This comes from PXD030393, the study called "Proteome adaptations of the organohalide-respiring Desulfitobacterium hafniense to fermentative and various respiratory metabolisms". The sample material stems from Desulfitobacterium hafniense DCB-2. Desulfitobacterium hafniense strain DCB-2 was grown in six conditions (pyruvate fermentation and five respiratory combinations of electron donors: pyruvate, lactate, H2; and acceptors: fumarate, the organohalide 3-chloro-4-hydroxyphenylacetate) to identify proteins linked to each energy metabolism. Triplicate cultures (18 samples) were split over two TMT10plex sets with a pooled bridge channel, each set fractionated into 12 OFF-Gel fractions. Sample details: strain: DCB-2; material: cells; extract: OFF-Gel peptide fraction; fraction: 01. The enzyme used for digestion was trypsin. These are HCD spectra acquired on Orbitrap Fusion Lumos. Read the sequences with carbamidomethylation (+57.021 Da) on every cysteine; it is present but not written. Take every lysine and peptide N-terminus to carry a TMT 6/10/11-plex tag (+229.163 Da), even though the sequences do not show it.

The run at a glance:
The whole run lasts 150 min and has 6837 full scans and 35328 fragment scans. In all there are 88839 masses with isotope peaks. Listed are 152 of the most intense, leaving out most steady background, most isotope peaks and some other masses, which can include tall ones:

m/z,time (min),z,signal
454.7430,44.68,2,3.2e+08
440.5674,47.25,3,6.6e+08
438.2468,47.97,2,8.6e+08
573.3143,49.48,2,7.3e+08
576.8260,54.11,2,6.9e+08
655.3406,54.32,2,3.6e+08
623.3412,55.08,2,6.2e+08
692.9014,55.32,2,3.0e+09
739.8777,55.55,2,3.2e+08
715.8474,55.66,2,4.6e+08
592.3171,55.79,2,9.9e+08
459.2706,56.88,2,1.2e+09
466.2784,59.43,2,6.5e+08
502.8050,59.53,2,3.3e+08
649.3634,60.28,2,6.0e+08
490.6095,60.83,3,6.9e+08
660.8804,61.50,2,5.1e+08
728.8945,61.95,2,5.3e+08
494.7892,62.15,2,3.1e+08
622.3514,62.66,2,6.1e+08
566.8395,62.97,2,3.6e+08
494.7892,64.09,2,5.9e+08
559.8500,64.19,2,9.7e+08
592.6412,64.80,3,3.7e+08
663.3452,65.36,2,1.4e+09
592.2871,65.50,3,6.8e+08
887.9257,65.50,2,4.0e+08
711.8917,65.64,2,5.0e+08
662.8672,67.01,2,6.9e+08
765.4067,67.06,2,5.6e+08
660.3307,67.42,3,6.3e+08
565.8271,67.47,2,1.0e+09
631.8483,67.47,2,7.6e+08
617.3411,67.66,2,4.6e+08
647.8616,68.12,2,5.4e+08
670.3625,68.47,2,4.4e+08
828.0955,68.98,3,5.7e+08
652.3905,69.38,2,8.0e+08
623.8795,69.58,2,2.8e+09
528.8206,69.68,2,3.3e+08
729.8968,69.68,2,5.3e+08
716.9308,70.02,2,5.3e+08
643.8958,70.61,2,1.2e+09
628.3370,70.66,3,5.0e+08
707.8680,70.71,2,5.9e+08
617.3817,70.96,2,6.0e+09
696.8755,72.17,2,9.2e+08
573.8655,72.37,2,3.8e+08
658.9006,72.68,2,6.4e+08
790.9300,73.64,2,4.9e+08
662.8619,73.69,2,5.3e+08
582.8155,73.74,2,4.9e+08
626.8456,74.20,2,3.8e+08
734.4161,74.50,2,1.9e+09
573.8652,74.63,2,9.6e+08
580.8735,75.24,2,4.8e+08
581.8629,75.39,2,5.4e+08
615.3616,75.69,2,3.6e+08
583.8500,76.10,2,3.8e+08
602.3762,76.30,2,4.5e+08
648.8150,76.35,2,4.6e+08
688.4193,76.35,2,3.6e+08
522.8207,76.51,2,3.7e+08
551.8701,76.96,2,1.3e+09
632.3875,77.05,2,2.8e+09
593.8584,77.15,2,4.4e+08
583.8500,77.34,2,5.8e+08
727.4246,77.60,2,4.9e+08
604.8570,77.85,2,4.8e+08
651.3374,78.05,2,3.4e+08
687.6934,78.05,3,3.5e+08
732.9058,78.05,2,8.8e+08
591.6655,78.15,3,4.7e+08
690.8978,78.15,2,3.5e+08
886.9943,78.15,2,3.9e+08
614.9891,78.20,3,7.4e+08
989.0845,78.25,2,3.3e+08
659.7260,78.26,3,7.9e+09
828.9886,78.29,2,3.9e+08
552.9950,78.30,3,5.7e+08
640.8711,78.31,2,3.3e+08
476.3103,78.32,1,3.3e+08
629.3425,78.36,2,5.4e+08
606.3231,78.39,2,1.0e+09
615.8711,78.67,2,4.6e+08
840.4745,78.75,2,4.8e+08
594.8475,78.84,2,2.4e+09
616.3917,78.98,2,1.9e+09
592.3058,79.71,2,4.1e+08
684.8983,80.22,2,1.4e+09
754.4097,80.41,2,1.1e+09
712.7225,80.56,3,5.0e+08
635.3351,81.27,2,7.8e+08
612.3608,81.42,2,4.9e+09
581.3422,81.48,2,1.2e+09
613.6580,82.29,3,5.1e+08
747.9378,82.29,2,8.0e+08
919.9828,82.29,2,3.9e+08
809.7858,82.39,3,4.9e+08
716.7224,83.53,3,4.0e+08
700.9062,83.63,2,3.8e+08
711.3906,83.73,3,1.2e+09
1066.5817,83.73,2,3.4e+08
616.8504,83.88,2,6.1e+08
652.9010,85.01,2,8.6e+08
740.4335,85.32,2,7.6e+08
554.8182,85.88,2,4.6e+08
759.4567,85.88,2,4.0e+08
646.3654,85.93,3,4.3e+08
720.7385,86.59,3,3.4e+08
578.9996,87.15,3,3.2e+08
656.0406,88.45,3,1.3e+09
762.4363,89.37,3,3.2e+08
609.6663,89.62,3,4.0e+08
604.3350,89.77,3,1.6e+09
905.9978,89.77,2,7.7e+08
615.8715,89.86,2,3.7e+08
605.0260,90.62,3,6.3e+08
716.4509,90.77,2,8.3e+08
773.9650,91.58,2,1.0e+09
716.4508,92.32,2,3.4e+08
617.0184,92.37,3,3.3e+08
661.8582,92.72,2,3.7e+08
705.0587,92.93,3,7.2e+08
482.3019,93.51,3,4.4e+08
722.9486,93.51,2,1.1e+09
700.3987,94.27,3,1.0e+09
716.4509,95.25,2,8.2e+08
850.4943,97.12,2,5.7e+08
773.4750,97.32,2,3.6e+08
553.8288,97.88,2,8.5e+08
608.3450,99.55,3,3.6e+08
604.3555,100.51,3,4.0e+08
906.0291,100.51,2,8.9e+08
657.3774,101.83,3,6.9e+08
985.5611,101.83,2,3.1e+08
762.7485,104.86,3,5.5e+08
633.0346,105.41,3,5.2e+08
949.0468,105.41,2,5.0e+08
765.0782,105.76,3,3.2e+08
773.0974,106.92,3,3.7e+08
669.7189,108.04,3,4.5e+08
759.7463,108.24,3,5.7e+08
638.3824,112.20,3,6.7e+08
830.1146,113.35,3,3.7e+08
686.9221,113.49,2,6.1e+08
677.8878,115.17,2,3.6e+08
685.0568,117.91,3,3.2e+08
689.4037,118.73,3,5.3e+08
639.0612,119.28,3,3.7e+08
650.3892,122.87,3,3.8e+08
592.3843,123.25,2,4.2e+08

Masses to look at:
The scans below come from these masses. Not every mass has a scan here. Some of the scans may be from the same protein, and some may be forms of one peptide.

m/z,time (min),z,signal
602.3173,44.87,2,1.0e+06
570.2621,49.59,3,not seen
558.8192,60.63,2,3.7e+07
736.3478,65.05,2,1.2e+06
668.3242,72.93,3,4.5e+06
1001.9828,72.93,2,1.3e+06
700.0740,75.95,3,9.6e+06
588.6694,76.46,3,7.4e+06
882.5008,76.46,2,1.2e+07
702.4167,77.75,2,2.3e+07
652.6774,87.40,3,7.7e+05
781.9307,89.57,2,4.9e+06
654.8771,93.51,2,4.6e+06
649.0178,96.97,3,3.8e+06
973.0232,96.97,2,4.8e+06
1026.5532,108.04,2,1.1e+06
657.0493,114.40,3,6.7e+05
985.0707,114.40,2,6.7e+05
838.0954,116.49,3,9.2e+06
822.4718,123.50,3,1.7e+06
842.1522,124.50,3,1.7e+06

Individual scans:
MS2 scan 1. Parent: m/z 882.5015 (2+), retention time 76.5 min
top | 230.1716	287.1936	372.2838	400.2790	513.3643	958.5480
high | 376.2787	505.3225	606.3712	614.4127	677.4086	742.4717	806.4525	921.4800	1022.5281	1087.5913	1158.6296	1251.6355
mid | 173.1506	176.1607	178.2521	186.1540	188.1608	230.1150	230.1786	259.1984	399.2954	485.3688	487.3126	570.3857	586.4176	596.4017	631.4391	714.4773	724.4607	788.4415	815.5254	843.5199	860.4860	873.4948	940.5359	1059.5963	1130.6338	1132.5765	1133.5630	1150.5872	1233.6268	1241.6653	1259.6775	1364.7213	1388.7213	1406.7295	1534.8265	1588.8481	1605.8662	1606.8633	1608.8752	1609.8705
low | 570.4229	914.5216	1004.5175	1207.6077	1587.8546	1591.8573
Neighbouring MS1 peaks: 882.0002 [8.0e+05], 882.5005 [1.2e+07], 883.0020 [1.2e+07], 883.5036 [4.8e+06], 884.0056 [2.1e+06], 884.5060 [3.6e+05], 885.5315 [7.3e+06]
Rank 1: GILTQTDEATEK 99%
From: Aminotransferase class I and II (Dhaf_2948, B8FYP8)
Fragment assignments:
mz,ion
230.1150,internal-TQ
230.1716,tag ion
259.1984,a1
287.1936,b1
372.2838,a2
376.2787,y1
400.2790,b2
485.3688,a3
487.3126,y2-H2O
505.3225,y2
513.3643,b3
586.4176,a4
596.4017,b4-H2O
606.3712,y3
614.4127,b4
677.4086,y4
714.4773,a5
724.4607,b5-H2O
742.4717,b5
788.4415,y5-H2O
806.4525,y5
815.5254,a6
843.5199,b6
873.4948,p-H2O 2+
921.4800,y6
940.5359,b7-H2O
958.5480,b7
1004.5175,y7-H2O
1022.5281,y7
1059.5963,a8
1087.5913,b8
1130.6338,a9
1132.5765,y8-H2O
1133.5630,y8-NH3
1150.5872,y8
1158.6296,b9
1233.6268,y9-H2O
1241.6653,b10-H2O
1251.6355,y9
1259.6775,b10
1364.7213,y10
1388.7213,b11

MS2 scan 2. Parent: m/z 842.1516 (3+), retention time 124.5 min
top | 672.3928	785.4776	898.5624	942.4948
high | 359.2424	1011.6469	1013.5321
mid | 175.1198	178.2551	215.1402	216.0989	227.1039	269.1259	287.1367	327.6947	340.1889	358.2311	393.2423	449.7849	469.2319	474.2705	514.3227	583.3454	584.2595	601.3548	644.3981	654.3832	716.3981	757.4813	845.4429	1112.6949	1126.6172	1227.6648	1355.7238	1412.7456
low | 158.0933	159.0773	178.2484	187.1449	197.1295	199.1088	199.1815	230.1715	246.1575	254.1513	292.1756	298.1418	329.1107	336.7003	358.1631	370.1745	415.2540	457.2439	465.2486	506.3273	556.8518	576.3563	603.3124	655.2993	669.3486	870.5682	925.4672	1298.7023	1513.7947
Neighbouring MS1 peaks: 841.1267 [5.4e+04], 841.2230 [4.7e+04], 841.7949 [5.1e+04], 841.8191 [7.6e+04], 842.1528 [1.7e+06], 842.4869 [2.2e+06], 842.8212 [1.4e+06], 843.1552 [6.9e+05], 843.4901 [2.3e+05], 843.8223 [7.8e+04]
Rank 1: QGVSALILTGGATLAPELEDLAR 99%
From: inorganic diphosphatase (Dhaf_1515, B8FP42)
Fragment assignments:
mz,ion
158.0933,y1-NH3
159.0773,internal-SA
175.1198,y1
187.1449,internal-LT-CO
197.1295,internal-LT-H2O
199.1088,internal-PE-CO
215.1402,internal-LT
216.0989,internal-TGG
227.1039,internal-PE
230.1715,tag ion
246.1575,y2
287.1367,internal-TGGA
298.1418,internal-APE
340.1889,internal-PEL
358.1631,internal-LED
358.2311,b1
359.2424,y3
415.2540,b2
457.2439,y4-NH3
469.2319,internal-PELE
474.2705,y4
514.3227,b3
583.3454,b4-H2O
584.2595,internal-PELED
601.3548,b4
603.3124,y5
644.3981,a5
654.3832,b5-H2O
672.3928,b5
716.3981,y6
757.4813,a6
785.4776,b6
845.4429,y7
870.5682,a7
898.5624,b7
925.4672,y8-NH3
942.4948,y8
1011.6469,b8
1013.5321,y9
1112.6949,b9
1126.6172,y10
1227.6648,y11
1298.7023,y12
1355.7238,y13
1412.7456,y14
1513.7947,y15

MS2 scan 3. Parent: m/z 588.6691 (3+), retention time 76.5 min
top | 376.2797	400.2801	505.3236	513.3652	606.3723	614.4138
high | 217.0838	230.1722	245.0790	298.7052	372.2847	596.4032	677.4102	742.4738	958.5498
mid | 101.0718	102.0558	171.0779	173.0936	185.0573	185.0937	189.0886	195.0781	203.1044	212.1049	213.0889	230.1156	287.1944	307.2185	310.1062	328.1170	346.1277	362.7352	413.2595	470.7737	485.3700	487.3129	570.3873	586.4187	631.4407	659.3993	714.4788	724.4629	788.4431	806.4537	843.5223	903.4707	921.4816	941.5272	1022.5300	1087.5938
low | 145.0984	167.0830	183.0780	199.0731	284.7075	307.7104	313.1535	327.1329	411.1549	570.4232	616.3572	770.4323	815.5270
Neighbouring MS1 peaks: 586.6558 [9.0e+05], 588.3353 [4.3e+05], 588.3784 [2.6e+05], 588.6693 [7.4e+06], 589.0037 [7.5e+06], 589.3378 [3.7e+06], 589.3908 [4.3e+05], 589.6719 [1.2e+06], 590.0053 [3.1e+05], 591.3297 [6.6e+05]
The same neutral mass as scan 1, in a different charge state and at about the same time. The peaks in common include scan 1's b8, y1, y2, y3, y4, y5, y6 and y7.
Rank 1: GILTQTDEATEK 99%
From: Aminotransferase class I and II (Dhaf_2948, B8FYP8)
Fragment assignments:
mz,ion
101.0718,Q immonium
102.0558,E immonium
145.0984,internal-AT-CO
173.0936,internal-AT
189.0886,internal-TD-CO
199.0731,internal-TD-H2O
212.1049,internal-TQ-H2O
217.0838,internal-TD
230.1156,internal-TQ
230.1722,tag ion
245.0790,internal-DE
287.1944,b1
328.1170,internal-TDE-H2O
346.1277,internal-TDE
372.2847,a2
376.2797,y1
400.2801,b2
485.3700,a3
487.3129,y2-H2O
505.3236,y2
513.3652,b3
586.4187,a4
596.4032,b4-H2O
606.3723,y3
614.4138,b4
659.3993,y4-H2O
677.4102,y4
714.4788,a5
724.4629,b5-H2O
742.4738,b5
788.4431,y5-H2O
806.4537,y5
815.5270,a6
843.5223,b6
903.4707,y6-H2O
921.4816,y6
941.5272,b7-NH3
958.5498,b7
1022.5300,y7
1087.5938,b8

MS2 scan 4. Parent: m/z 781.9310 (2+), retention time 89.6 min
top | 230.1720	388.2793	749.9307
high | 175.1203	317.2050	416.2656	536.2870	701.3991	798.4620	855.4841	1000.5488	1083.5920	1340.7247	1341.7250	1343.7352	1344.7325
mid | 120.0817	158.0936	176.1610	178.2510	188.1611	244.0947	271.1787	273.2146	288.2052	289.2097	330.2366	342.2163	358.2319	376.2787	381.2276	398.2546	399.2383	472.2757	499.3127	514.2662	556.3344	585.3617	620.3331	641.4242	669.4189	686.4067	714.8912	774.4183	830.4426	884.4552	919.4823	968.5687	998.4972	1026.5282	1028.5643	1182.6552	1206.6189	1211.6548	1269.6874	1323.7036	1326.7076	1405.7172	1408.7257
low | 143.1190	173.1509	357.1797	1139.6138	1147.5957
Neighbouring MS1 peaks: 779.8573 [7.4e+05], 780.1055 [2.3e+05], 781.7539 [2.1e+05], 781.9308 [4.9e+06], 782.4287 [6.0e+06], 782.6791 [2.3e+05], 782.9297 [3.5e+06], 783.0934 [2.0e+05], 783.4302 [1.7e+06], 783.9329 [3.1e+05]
Rank 1: SVM[+15.9949]GLEGLDQLR 99%
From: inorganic diphosphatase (Dhaf_1515, B8FP42)
Fragment assignments:
mz,ion
158.0936,y1-NH3
175.1203,y1
230.1720,tag ion
271.1787,y2-NH3
288.2052,y2
289.2097,a1
317.2050,b1
357.1797,internal-LDQ
388.2793,a2
398.2546,y3-H2O
399.2383,y3-NH3
499.3127,b3-CH4SO
514.2662,y4-NH3
556.3344,b4-CH4SO
620.3331,b4
669.4189,b5-CH4SO
701.3991,y6
749.9307,p-CH4SO 2+
798.4620,b6-CH4SO
830.4426,y7
855.4841,b7-CH4SO
919.4823,b7
968.5687,b8-CH4SO
1000.5488,y9
1083.5920,y10-CH4SO
1147.5957,b9
1182.6552,y11-CH4SO
1211.6548,b10-CH4SO

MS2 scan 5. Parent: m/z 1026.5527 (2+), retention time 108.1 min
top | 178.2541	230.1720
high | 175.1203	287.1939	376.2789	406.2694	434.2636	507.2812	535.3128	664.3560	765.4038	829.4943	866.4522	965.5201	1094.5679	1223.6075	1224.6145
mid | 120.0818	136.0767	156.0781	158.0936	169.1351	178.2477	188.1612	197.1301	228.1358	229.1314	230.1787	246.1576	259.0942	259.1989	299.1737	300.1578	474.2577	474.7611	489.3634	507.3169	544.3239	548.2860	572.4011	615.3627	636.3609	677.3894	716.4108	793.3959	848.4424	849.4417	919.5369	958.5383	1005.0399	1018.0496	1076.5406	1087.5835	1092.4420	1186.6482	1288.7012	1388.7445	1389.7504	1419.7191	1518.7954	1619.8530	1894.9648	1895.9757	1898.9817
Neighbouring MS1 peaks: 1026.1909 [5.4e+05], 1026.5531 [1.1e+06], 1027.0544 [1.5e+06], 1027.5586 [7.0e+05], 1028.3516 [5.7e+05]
Rank 1: GFTETTVEEITAAAGVAR 99%
From: Transcriptional regulator, TetR family (Dhaf_4242, B8FUH9)
Fragment assignments:
mz,ion
120.0818,F immonium
158.0936,y1-NH3
175.1203,y1
228.1358,internal-AGV
229.1314,y2-NH3
230.1720,tag ion
246.1576,y2
259.0942,internal-EE
259.1989,a1
287.1939,b1
299.1737,internal-AAGV
406.2694,a2
434.2636,b2
507.3169,a3
535.3128,b3
544.3239,y6
615.3627,y7
636.3609,a4
664.3560,b4
716.4108,y8
765.4038,b5
829.4943,y9
848.4424,b6-H2O
849.4417,b6-H2O M+1
866.4522,b6
958.5383,y10
965.5201,b7
1087.5835,y11
1094.5679,b8
1186.6482,y12
1223.6075,b9
1224.6145,b9 M+1
1388.7445,y14
1389.7504,y14 M+1
1419.7191,b11-H2O

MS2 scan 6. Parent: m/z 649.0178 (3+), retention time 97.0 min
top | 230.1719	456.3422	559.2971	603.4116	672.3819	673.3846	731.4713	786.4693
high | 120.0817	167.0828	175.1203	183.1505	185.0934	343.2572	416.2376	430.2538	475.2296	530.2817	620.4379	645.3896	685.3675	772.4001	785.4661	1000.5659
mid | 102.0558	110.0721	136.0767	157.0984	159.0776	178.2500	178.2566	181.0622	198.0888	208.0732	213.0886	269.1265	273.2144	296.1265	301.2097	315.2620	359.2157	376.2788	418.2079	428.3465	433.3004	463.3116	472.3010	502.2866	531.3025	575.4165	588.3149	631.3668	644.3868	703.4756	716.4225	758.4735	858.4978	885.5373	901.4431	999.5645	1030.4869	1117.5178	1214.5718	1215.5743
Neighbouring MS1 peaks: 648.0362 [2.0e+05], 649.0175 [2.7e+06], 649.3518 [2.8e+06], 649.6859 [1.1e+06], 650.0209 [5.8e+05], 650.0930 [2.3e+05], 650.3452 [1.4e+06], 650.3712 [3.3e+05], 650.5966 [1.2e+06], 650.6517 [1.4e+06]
Rank 1: LIFQPSEESPIGGADR 99%
From: Amidohydrolase (Dhaf_4224, B8FUG1)
Fragment assignments:
mz,ion
102.0558,E immonium
120.0817,F immonium
175.1203,y1
230.1719,tag ion
315.2620,a1
343.2572,b1
418.2079,y4
428.3465,a2
456.3422,b2
475.2296,y5
575.4165,a3
588.3149,y6
603.4116,b3
685.3675,y7
703.4756,a4
731.4713,b4
772.4001,y8
901.4431,y9
1030.4869,y10
1117.5178,y11
1214.5718,y12
1215.5743,y12 M+1

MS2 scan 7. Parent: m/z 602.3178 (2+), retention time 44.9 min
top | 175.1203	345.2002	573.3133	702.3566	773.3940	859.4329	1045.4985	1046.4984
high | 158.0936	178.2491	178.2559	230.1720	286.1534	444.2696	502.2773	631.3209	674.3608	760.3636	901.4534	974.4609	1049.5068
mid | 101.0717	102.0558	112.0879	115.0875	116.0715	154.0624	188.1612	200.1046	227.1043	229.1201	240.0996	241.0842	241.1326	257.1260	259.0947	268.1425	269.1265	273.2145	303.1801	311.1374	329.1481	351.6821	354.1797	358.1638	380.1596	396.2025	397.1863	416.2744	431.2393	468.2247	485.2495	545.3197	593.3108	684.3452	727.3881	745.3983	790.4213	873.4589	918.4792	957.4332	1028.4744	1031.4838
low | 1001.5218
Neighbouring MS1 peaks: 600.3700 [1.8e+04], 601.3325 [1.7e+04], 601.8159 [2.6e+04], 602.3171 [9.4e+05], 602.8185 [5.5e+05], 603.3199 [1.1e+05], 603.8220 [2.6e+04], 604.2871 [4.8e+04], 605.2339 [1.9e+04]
Rank 1: DVEEAQQR 99%
From: Flagellar motor switch protein FliG (Dhaf_4149, B8FTR5)
Fragment assignments:
mz,ion
101.0717,Q immonium
102.0558,E immonium
112.0879,R-NH3 immonium
158.0936,y1-NH3
175.1203,y1
200.1046,internal-AQ
229.1201,internal-VE
230.1720,tag ion
241.0842,internal-EE-H2O
257.1260,internal-QQ
259.0947,internal-EE
286.1534,y2-NH3
303.1801,y2
311.1374,internal-EAQ-H2O
329.1481,internal-EAQ
345.2002,b1
358.1638,internal-VEE
416.2744,a2
431.2393,y3
444.2696,b2
485.2495,y4-NH3
502.2773,y4
545.3197,a3
573.3133,b3
593.3108,p-H2O 2+
631.3209,y5
674.3608,a4
684.3452,b4-H2O
702.3566,b4
745.3983,a5
760.3636,y6
773.3940,b5
859.4329,y7
873.4589,a6
901.4534,b6

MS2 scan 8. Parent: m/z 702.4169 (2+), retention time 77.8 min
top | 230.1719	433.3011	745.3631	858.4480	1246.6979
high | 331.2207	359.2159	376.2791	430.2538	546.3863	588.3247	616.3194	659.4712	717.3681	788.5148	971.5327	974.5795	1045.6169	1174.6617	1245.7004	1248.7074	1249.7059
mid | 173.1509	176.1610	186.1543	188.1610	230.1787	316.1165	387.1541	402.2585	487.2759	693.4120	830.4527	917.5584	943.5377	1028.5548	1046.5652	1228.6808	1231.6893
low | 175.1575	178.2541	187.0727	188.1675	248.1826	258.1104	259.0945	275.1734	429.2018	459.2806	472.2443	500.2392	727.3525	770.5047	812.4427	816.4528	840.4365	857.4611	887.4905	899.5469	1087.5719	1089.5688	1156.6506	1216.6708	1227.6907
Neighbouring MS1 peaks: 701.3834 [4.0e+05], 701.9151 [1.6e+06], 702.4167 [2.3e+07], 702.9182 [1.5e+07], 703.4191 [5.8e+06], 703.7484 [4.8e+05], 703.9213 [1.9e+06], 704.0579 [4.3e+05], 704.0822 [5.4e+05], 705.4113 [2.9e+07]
Rank 1: EAGEEILGK 99%
From: Amidohydrolase (Dhaf_4224, B8FUG1)
Fragment assignments:
mz,ion
187.0727,internal-GE
230.1719,tag ion
258.1104,internal-AGE
259.0945,internal-EE
316.1165,internal-GEE
331.2207,a1
359.2159,b1
376.2791,y1
387.1541,internal-AGEE
402.2585,a2
429.2018,internal-GEEI
430.2538,b2
433.3011,y2
459.2806,y6 2+
487.2759,b3
546.3863,y3
588.3247,a4
616.3194,b4
659.4712,y4
693.4120,p-H2O 2+
717.3681,a5
727.3525,b5-H2O
745.3631,b5
770.5047,y5-H2O
788.5148,y5
830.4527,a6
840.4365,b6-H2O
858.4480,b6
899.5469,y6-H2O
917.5584,y6
943.5377,a7
971.5327,b7
974.5795,y7
1028.5548,b8
1045.6169,y8

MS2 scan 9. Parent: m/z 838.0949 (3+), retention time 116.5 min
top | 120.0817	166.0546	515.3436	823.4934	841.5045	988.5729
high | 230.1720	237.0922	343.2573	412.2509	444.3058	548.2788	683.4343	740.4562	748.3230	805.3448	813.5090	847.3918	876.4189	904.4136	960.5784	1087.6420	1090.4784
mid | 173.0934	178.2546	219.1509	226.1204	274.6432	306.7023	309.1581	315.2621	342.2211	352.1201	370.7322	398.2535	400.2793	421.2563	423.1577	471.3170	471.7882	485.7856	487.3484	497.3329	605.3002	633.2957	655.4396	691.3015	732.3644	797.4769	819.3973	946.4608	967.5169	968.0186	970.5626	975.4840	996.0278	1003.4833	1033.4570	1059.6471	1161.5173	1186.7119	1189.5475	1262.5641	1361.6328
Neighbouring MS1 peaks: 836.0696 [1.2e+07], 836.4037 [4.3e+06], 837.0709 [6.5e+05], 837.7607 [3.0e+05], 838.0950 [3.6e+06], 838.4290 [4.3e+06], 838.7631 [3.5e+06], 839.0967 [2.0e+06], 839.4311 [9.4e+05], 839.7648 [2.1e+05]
Rank 1: unassigned

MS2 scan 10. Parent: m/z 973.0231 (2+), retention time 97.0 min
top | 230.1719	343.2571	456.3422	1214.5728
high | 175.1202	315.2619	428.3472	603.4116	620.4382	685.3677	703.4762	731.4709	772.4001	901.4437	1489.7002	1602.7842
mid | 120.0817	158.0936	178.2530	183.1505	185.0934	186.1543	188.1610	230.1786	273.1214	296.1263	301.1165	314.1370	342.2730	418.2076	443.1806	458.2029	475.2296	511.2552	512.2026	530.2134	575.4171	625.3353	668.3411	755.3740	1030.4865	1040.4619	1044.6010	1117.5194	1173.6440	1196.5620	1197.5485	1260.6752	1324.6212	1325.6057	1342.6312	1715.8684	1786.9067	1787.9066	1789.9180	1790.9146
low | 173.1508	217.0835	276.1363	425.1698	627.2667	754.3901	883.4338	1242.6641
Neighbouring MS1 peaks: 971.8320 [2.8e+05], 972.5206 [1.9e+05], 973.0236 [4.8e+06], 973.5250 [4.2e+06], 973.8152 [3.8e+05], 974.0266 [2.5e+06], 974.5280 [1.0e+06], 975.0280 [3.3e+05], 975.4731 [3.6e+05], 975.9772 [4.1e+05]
Same neutral mass as scan 6, at another charge and at about the same time. Recurring here: scan 6's y4, y5, y7, y8, y9, y10, y11 and y12.
Rank 1: LIFQPSEESPIGGADR 99%
From: Amidohydrolase (Dhaf_4224, B8FUG1)
Fragment assignments:
mz,ion
120.0817,F immonium
158.0936,y1-NH3
175.1202,y1
185.0934,internal-PS
217.0835,internal-SE
230.1719,tag ion
273.1214,y2-NH3
276.1363,internal-FQ
296.1263,internal-PSE-H2O
301.1165,internal-GGAD
314.1370,internal-PSE
315.2619,a1
343.2571,b1
418.2076,y4
428.3472,a2
443.1806,internal-PSEE
456.3422,b2
458.2029,y5-NH3
475.2296,y5
511.2552,internal-PIGGAD
530.2134,internal-PSEES
575.4171,a3
603.4116,b3
627.2667,internal-PSEESP
668.3411,y7-NH3
685.3677,y7
703.4762,a4
731.4709,b4
754.3901,y8-H2O
755.3740,y8-NH3
772.4001,y8
883.4338,y9-H2O
901.4437,y9
1030.4865,y10
1044.6010,b7
1117.5194,y11
1173.6440,b8
1196.5620,y12-H2O
1197.5485,y12-NH3
1214.5728,y12
1242.6641,b9-H2O
1260.6752,b9
1324.6212,y13-H2O
1325.6057,y13-NH3
1342.6312,y13
1489.7002,y14
1602.7842,y15

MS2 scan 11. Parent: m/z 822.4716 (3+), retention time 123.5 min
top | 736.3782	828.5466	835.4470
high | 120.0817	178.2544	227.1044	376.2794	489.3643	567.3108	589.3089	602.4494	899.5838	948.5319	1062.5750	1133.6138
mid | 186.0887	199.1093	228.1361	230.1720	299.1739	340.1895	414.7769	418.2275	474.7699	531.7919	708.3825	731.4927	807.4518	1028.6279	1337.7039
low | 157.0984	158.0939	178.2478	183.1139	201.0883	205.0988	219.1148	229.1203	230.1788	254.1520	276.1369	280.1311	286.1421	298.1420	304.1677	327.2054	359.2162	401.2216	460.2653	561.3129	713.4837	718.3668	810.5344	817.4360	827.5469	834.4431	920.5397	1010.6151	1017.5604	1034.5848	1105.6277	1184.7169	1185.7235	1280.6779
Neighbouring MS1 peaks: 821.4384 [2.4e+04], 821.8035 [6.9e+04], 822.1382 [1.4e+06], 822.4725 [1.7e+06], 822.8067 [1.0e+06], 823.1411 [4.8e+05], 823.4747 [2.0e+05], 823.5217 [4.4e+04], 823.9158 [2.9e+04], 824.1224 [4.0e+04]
Rank 1: ETEFVLNAFGVEAPELLK as its M+1 isotope 99%
From: inorganic diphosphatase (Dhaf_1515, B8FP42)
Fragment assignments:
mz,ion
120.0817,F immonium
157.0984,internal-GV
158.0939,internal-NA-CO
186.0887,internal-NA
199.1093,internal-PE-CO
201.0883,internal-EA
205.0988,internal-FG
219.1148,internal-AF
227.1044,internal-PE
228.1361,internal-LN
229.1203,internal-VE
230.1720,tag ion
276.1369,internal-AFG
280.1311,internal-EAP-H2O
286.1421,internal-GVE
298.1420,internal-EAP
299.1739,internal-LNA
304.1677,internal-FGV
327.2054,internal-VLN
340.1895,internal-PEL
359.2162,b1
376.2794,y1
414.7769,y5 2+
460.2653,b2
489.3643,y2
561.3129,a3
589.3089,b3
602.4494,y3
708.3825,a4
713.4837,y4-H2O
718.3668,b4-H2O
731.4927,y4
736.3782,b4
807.4518,a5
810.5344,y5-H2O
817.4360,b5-H2O
828.5466,y5
835.4470,b5
899.5838,y6
920.5397,a6
948.5319,b6
1010.6151,y7-H2O
1028.6279,y7
1034.5848,a7
1062.5750,b7
1133.6138,b8
1184.7169,y9
1185.7235,y9 M+1
1280.6779,b9
1337.7039,b10

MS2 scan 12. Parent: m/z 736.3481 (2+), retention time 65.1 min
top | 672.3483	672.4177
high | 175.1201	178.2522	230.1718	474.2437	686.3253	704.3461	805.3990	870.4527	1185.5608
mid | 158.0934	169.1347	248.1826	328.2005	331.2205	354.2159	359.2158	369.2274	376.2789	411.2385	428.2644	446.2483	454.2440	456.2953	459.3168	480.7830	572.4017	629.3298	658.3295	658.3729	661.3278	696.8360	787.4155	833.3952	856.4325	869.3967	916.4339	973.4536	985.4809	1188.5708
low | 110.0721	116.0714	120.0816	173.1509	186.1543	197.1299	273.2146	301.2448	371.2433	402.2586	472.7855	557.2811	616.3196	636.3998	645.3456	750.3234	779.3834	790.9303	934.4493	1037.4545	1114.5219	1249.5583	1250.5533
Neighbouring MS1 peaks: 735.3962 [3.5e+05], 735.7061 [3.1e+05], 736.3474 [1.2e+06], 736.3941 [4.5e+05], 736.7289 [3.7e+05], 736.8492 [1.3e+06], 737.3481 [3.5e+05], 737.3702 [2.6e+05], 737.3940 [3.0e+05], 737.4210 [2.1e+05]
Rank 1: EDM[+15.9949]EFM[+15.9949]GPVR 99%
From: Flagellar motor switch protein FliG (Dhaf_4149, B8FTR5)
Fragment assignments:
mz,ion
120.0816,F immonium
158.0934,y1-NH3
175.1201,y1
230.1718,tag ion
331.2205,a1
354.2159,y3-NH3
359.2158,b1
371.2433,y3
411.2385,y4-NH3
428.2644,y4
446.2483,a2
474.2437,b2
557.2811,b3-CH4SO
658.3729,y6-CH4SO
686.3253,b4-CH4SO
704.3461,p-CH4SO 2+
750.3234,b4
787.4155,y7-CH4SO
833.3952,b5-CH4SO
934.4493,y8-CH4SO
1037.4545,b7-CH4SO

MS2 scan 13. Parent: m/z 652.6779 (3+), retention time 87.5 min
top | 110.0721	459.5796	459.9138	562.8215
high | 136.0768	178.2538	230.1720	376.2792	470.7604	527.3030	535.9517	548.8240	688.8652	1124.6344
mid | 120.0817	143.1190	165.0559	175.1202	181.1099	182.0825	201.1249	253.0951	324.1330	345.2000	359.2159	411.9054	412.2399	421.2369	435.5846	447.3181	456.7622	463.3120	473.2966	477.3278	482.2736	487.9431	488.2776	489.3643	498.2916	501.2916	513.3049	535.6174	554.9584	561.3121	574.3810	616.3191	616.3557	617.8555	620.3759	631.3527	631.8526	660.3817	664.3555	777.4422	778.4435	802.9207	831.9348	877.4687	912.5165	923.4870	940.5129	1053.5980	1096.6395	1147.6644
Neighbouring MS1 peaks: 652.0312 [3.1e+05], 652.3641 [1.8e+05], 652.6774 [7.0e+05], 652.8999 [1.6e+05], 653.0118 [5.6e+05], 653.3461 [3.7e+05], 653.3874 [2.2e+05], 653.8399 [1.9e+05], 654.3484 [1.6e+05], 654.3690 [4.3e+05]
Rank 1: ERPAQELAHDIDGLY 99%
From: Transcriptional regulator, TetR family (Dhaf_4242, B8FUH9)
Fragment assignments:
mz,ion
110.0721,H immonium
136.0768,Y immonium
182.0825,y1
230.1720,tag ion
324.1330,internal-AHD
359.2159,b1
470.7604,b6 2+
498.2916,b2-NH3
527.3030,b7 2+
562.8215,b8 2+
631.3527,b9 2+
631.8526,b9 2+ M+1
688.8652,b10 2+
802.9207,b12 2+
912.5165,a6
923.4870,b6-NH3
940.5129,b6
1053.5980,b7
1096.6395,a8
1124.6344,b8

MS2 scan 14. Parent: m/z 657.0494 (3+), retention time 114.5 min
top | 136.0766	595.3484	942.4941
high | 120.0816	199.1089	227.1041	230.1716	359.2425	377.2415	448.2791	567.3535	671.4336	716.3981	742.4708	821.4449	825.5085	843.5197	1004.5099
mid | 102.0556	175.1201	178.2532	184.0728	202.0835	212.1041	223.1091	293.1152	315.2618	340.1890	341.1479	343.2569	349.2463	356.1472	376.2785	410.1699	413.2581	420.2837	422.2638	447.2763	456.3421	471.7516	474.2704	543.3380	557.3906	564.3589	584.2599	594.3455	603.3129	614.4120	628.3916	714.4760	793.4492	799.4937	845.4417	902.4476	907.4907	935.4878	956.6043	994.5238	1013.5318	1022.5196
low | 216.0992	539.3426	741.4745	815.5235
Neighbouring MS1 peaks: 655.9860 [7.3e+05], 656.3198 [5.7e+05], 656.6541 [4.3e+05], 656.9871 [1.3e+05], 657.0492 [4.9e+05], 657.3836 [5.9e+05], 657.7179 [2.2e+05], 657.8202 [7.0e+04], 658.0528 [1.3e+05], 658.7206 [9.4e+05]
Relative to scan 2, the neutral mass is about 555.31 Da lighter. Shared peaks include that scan's y1, y3, y4, y5, y6, y7, y8 and y9. Shifted by that mass: scan 2's b7 to 343.2569 (b1 here), b8 to 456.3421 (b2 here), b9 to 557.3906 (b3 here).
Rank 1: ILTGGATLAPELEDLAR 99%
From: inorganic diphosphatase (Dhaf_1515, B8FP42)
Fragment assignments:
mz,ion
102.0556,E immonium
175.1201,y1
216.0992,internal-TGG
230.1716,tag ion
315.2618,a1
340.1890,internal-PEL
343.2569,b1
359.2425,y3
456.3421,b2
471.7516,y8 2+
474.2704,y4
557.3906,b3
584.2599,internal-PELED
603.3129,y5
614.4120,b4
671.4336,b5
714.4760,a6
716.3981,y6
742.4708,b6
815.5235,a7
825.5085,b7-H2O
843.5197,b7
845.4417,y7
942.4941,y8
956.6043,b8
1013.5318,y9

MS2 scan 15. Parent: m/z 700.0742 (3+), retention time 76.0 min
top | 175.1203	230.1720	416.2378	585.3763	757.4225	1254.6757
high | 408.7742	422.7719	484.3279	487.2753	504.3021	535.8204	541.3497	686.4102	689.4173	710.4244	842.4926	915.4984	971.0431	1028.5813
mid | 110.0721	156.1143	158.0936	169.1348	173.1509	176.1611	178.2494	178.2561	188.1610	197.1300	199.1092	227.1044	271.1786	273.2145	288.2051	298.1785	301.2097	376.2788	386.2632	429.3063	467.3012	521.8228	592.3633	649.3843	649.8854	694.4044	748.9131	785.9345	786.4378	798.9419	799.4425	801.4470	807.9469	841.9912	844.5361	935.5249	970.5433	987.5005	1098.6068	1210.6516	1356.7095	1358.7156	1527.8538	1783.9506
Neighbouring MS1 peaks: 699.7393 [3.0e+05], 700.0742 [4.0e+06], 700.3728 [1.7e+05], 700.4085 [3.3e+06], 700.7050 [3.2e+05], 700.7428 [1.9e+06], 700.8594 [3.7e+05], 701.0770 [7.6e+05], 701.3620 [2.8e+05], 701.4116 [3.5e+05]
Rank 1: ADAKPEINTDTPVIR 99%
From: Cytochrome c family protein (Dhaf_0258, B8G0Q7)
Fragment assignments:
mz,ion
158.0936,y1-NH3
169.1348,internal-PV-CO
175.1203,y1
197.1300,internal-PV
199.1092,internal-TP
227.1044,internal-PE
230.1720,tag ion
271.1786,y2-NH3
273.2145,a1
288.2051,y2
298.1785,internal-TPV
301.2097,b1
416.2378,b2
422.7719,b4 2+
429.3063,internal-AK
467.3012,y4-NH3
484.3279,y4
487.2753,b3
535.8204,b6 2+
585.3763,y5
592.3633,b7 2+
649.3843,b8 2+
649.8854,b8 2+ M+1
694.4044,p-NH3 3+
748.9131,b10-NH3 2+
757.4225,b10 2+
798.9419,b11-H2O 2+
799.4425,b11-H2O 2+ M+1
801.4470,y7
807.9469,b11 2+
841.9912,y13 2+
842.4926,y13 2+ M+1
844.5361,b4
915.4984,y8
1028.5813,y9
1254.6757,y11

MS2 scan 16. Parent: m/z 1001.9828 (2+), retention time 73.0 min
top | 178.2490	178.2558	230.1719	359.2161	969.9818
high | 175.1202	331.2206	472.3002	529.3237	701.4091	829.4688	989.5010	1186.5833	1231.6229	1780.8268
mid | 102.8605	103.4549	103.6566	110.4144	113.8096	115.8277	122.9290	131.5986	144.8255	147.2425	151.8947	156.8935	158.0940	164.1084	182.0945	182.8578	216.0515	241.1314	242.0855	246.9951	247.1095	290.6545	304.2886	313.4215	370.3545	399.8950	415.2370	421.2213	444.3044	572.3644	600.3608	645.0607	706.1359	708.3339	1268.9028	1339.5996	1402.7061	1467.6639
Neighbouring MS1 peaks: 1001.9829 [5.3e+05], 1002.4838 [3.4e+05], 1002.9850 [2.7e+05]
Rank 1: ELGATQCIEGTEYM[+15.9949]R 99%
From: Cytochrome c family protein (Dhaf_0258, B8G0Q7)
Fragment assignments:
mz,ion
158.0940,y1-NH3
175.1202,y1
230.1719,tag ion
331.2206,a1
359.2161,b1
421.2213,y3-CH4SO
444.3044,a2
472.3002,b2
529.3237,b3
572.3644,a4
600.3608,b4
701.4091,b5
708.3339,y6-CH4SO
829.4688,b6
969.9818,p-CH4SO 2+
989.5010,b7
1231.6229,b9
1339.5996,y11-CH4SO
1467.6639,y13-CH4SO

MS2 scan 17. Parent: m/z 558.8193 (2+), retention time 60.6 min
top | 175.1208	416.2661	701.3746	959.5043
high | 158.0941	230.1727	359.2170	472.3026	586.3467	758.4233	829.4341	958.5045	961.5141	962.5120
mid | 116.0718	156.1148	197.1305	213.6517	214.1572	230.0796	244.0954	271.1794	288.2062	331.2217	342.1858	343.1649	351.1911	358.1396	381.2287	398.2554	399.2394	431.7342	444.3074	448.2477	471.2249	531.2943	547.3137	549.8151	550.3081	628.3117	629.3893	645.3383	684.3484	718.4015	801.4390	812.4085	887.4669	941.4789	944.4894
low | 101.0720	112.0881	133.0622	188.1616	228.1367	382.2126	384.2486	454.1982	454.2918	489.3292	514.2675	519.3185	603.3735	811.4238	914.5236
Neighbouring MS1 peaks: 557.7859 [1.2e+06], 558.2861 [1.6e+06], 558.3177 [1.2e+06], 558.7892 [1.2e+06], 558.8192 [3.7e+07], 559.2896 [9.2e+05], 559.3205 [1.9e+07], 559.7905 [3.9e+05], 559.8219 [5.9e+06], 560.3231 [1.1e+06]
Rank 1: ELNDQIR 99%
From: Aminotransferase class I and II (Dhaf_2948, B8FYP8)
Fragment assignments:
mz,ion
101.0720,Q immonium
112.0881,R-NH3 immonium
158.0941,y1-NH3
175.1208,y1
228.1367,internal-LN
230.0796,internal-ND
230.1727,tag ion
244.0954,internal-DQ
271.1794,y2-NH3
288.2062,y2
331.2217,a1
343.1649,internal-LND
358.1396,internal-NDQ
359.2170,b1
398.2554,y3-H2O
399.2394,y3-NH3
416.2661,y3
444.3074,a2
454.2918,b2-H2O
471.2249,internal-LNDQ
472.3026,b2
514.2675,y4-NH3
531.2943,y4
549.8151,p-H2O 2+
550.3081,p-NH3 2+
586.3467,b3
628.3117,y5-NH3
645.3383,y5
684.3484,b4-NH3
701.3746,b4
758.4233,y6
801.4390,a5
811.4238,b5-H2O
812.4085,b5-NH3
829.4341,b5

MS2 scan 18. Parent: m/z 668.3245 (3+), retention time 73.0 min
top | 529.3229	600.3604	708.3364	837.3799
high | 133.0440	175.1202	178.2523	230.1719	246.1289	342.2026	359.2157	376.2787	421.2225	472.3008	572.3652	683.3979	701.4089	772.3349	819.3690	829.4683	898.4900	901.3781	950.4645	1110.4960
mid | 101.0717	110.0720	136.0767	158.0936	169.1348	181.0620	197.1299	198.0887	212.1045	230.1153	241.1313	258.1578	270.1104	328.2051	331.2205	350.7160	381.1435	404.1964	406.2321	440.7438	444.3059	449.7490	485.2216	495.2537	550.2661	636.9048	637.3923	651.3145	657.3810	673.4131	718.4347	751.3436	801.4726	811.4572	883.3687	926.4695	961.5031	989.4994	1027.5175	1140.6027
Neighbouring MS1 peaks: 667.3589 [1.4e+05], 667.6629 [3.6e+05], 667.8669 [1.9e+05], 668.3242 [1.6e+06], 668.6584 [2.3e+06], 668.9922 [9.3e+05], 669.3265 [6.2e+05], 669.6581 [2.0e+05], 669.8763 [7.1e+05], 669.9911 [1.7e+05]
Same neutral mass as scan 16, at another charge and at about the same time. Recurring here: that scan's b1, b2, b3, b4, b5, b6, b7 and y1.
Rank 1: ELGATQCIEGTEYM[+15.9949]R 99%
From: Cytochrome c family protein (Dhaf_0258, B8G0Q7)
Fragment assignments:
mz,ion
101.0717,Q immonium
133.0440,C(cam) immonium
136.0767,Y immonium
158.0936,y1-NH3
175.1202,y1
212.1045,internal-TQ-H2O
230.1153,internal-TQ
230.1719,tag ion
258.1578,y2-CH4SO
331.2205,a1
359.2157,b1
421.2225,y3-CH4SO
444.3059,a2
472.3008,b2
485.2216,y3
529.3229,b3
550.2661,y4-CH4SO
572.3652,a4
600.3604,b4
651.3145,y5-CH4SO
673.4131,a5
683.3979,b5-H2O
701.4089,b5
708.3364,y6-CH4SO
772.3349,y6
801.4726,a6
811.4572,b6-H2O
829.4683,b6
837.3799,y7-CH4SO
883.3687,y7-H2O
901.3781,y7
950.4645,y8-CH4SO
961.5031,a7
989.4994,b7
1110.4960,y9-CH4SO

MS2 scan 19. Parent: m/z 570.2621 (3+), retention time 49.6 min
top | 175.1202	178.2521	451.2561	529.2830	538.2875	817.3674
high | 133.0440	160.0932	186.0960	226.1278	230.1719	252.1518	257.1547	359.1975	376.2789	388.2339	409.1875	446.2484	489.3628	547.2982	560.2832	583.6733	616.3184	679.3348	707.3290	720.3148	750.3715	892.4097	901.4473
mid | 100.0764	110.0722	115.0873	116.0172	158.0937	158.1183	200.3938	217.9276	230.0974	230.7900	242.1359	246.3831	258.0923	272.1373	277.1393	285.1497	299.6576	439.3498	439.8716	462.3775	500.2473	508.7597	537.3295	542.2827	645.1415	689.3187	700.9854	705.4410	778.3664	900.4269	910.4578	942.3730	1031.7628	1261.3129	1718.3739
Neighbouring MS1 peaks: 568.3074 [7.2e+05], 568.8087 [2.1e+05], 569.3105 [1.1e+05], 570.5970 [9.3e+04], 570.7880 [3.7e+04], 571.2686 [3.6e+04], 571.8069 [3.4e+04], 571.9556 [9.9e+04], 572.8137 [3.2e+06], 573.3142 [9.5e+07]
Rank 1: SETCANPCGDVNR 99%
From: Uncharacterized protein (Dhaf_2936, B8FYN6)
Fragment assignments:
mz,ion
133.0440,C(cam) immonium
158.0937,y1-NH3
175.1202,y1
230.1719,tag ion
272.1373,y2-NH3
388.2339,y3
409.1875,y7 2+
446.2484,b2
529.2830,b3-H2O
547.2982,b3
560.2832,y5
679.3348,a4
689.3187,b4-H2O
707.3290,b4
720.3148,y6
750.3715,a5
778.3664,b5
817.3674,y7
892.4097,b6

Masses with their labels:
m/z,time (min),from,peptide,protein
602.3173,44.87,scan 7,DVEEAQQR,Flagellar motor switch protein FliG (B8FTR5)
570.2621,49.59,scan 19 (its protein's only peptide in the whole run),SETCANPCGDVNR,Uncharacterized protein (B8FYN6) (rests on one peptide)
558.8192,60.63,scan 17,ELNDQIR,Aminotransferase class I and II (B8FYP8)
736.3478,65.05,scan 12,EDM[+15.9949]EFM[+15.9949]GPVR,Flagellar motor switch protein FliG (B8FTR5)
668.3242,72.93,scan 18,ELGATQCIEGTEYM[+15.9949]R,Cytochrome c family protein (B8G0Q7)
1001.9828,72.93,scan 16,ELGATQCIEGTEYM[+15.9949]R,Cytochrome c family protein (B8G0Q7)
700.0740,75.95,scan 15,ADAKPEINTDTPVIR,Cytochrome c family protein (B8G0Q7)
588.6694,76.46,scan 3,GILTQTDEATEK,Aminotransferase class I and II (B8FYP8)
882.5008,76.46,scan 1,GILTQTDEATEK,Aminotransferase class I and II (B8FYP8)
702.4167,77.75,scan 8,EAGEEILGK,Amidohydrolase (B8FUG1)
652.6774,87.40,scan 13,ERPAQELAHDIDGLY,"Transcriptional regulator, TetR family (B8FUH9)"
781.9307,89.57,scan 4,SVM[+15.9949]GLEGLDQLR,inorganic diphosphatase (B8FP42)
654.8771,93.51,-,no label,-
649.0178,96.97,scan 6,LIFQPSEESPIGGADR,Amidohydrolase (B8FUG1)
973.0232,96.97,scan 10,LIFQPSEESPIGGADR,Amidohydrolase (B8FUG1)
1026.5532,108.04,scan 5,GFTETTVEEITAAAGVAR,"Transcriptional regulator, TetR family (B8FUH9)"
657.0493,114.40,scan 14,ILTGGATLAPELEDLAR,inorganic diphosphatase (B8FP42)
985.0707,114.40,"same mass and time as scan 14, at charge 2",ILTGGATLAPELEDLAR,inorganic diphosphatase (B8FP42)
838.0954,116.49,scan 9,no label,-
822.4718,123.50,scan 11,ETEFVLNAFGVEAPELLK as its M+1 isotope,inorganic diphosphatase (B8FP42)
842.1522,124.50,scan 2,QGVSALILTGGATLAPELEDLAR,inorganic diphosphatase (B8FP42)

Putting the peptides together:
- Scans 1, 3 and 17: 2 peptides of Aminotransferase class I and II (Dhaf_2948, B8FYP8). These scans cover residues 7-13 and 35-46 of its 429 residues.
- Scans 2, 4, 11 and 14: 4 peptides of inorganic diphosphatase (Dhaf_1515, B8FP42). These scans cover residues 47-64, 199-221 and 455-466 of its 544 residues.
- Scans 5 and 13: 2 peptides of Transcriptional regulator, TetR family (Dhaf_4242, B8FUH9). These scans cover residues 27-44 and 147-161 of its 200 residues.
- Scans 6, 8 and 10: 2 peptides of Amidohydrolase (Dhaf_4224, B8FUG1). These scans cover residues 132-147 and 314-322 of its 391 residues.
- Scans 7 and 12: 2 peptides of Flagellar motor switch protein FliG (Dhaf_4149, B8FTR5). These scans cover residues 289-298 and 301-308 of its 334 residues.
- Scans 15, 16 and 18: 2 peptides of Cytochrome c family protein (Dhaf_0258, B8G0Q7). These scans cover residues 29-58 of its 147 residues.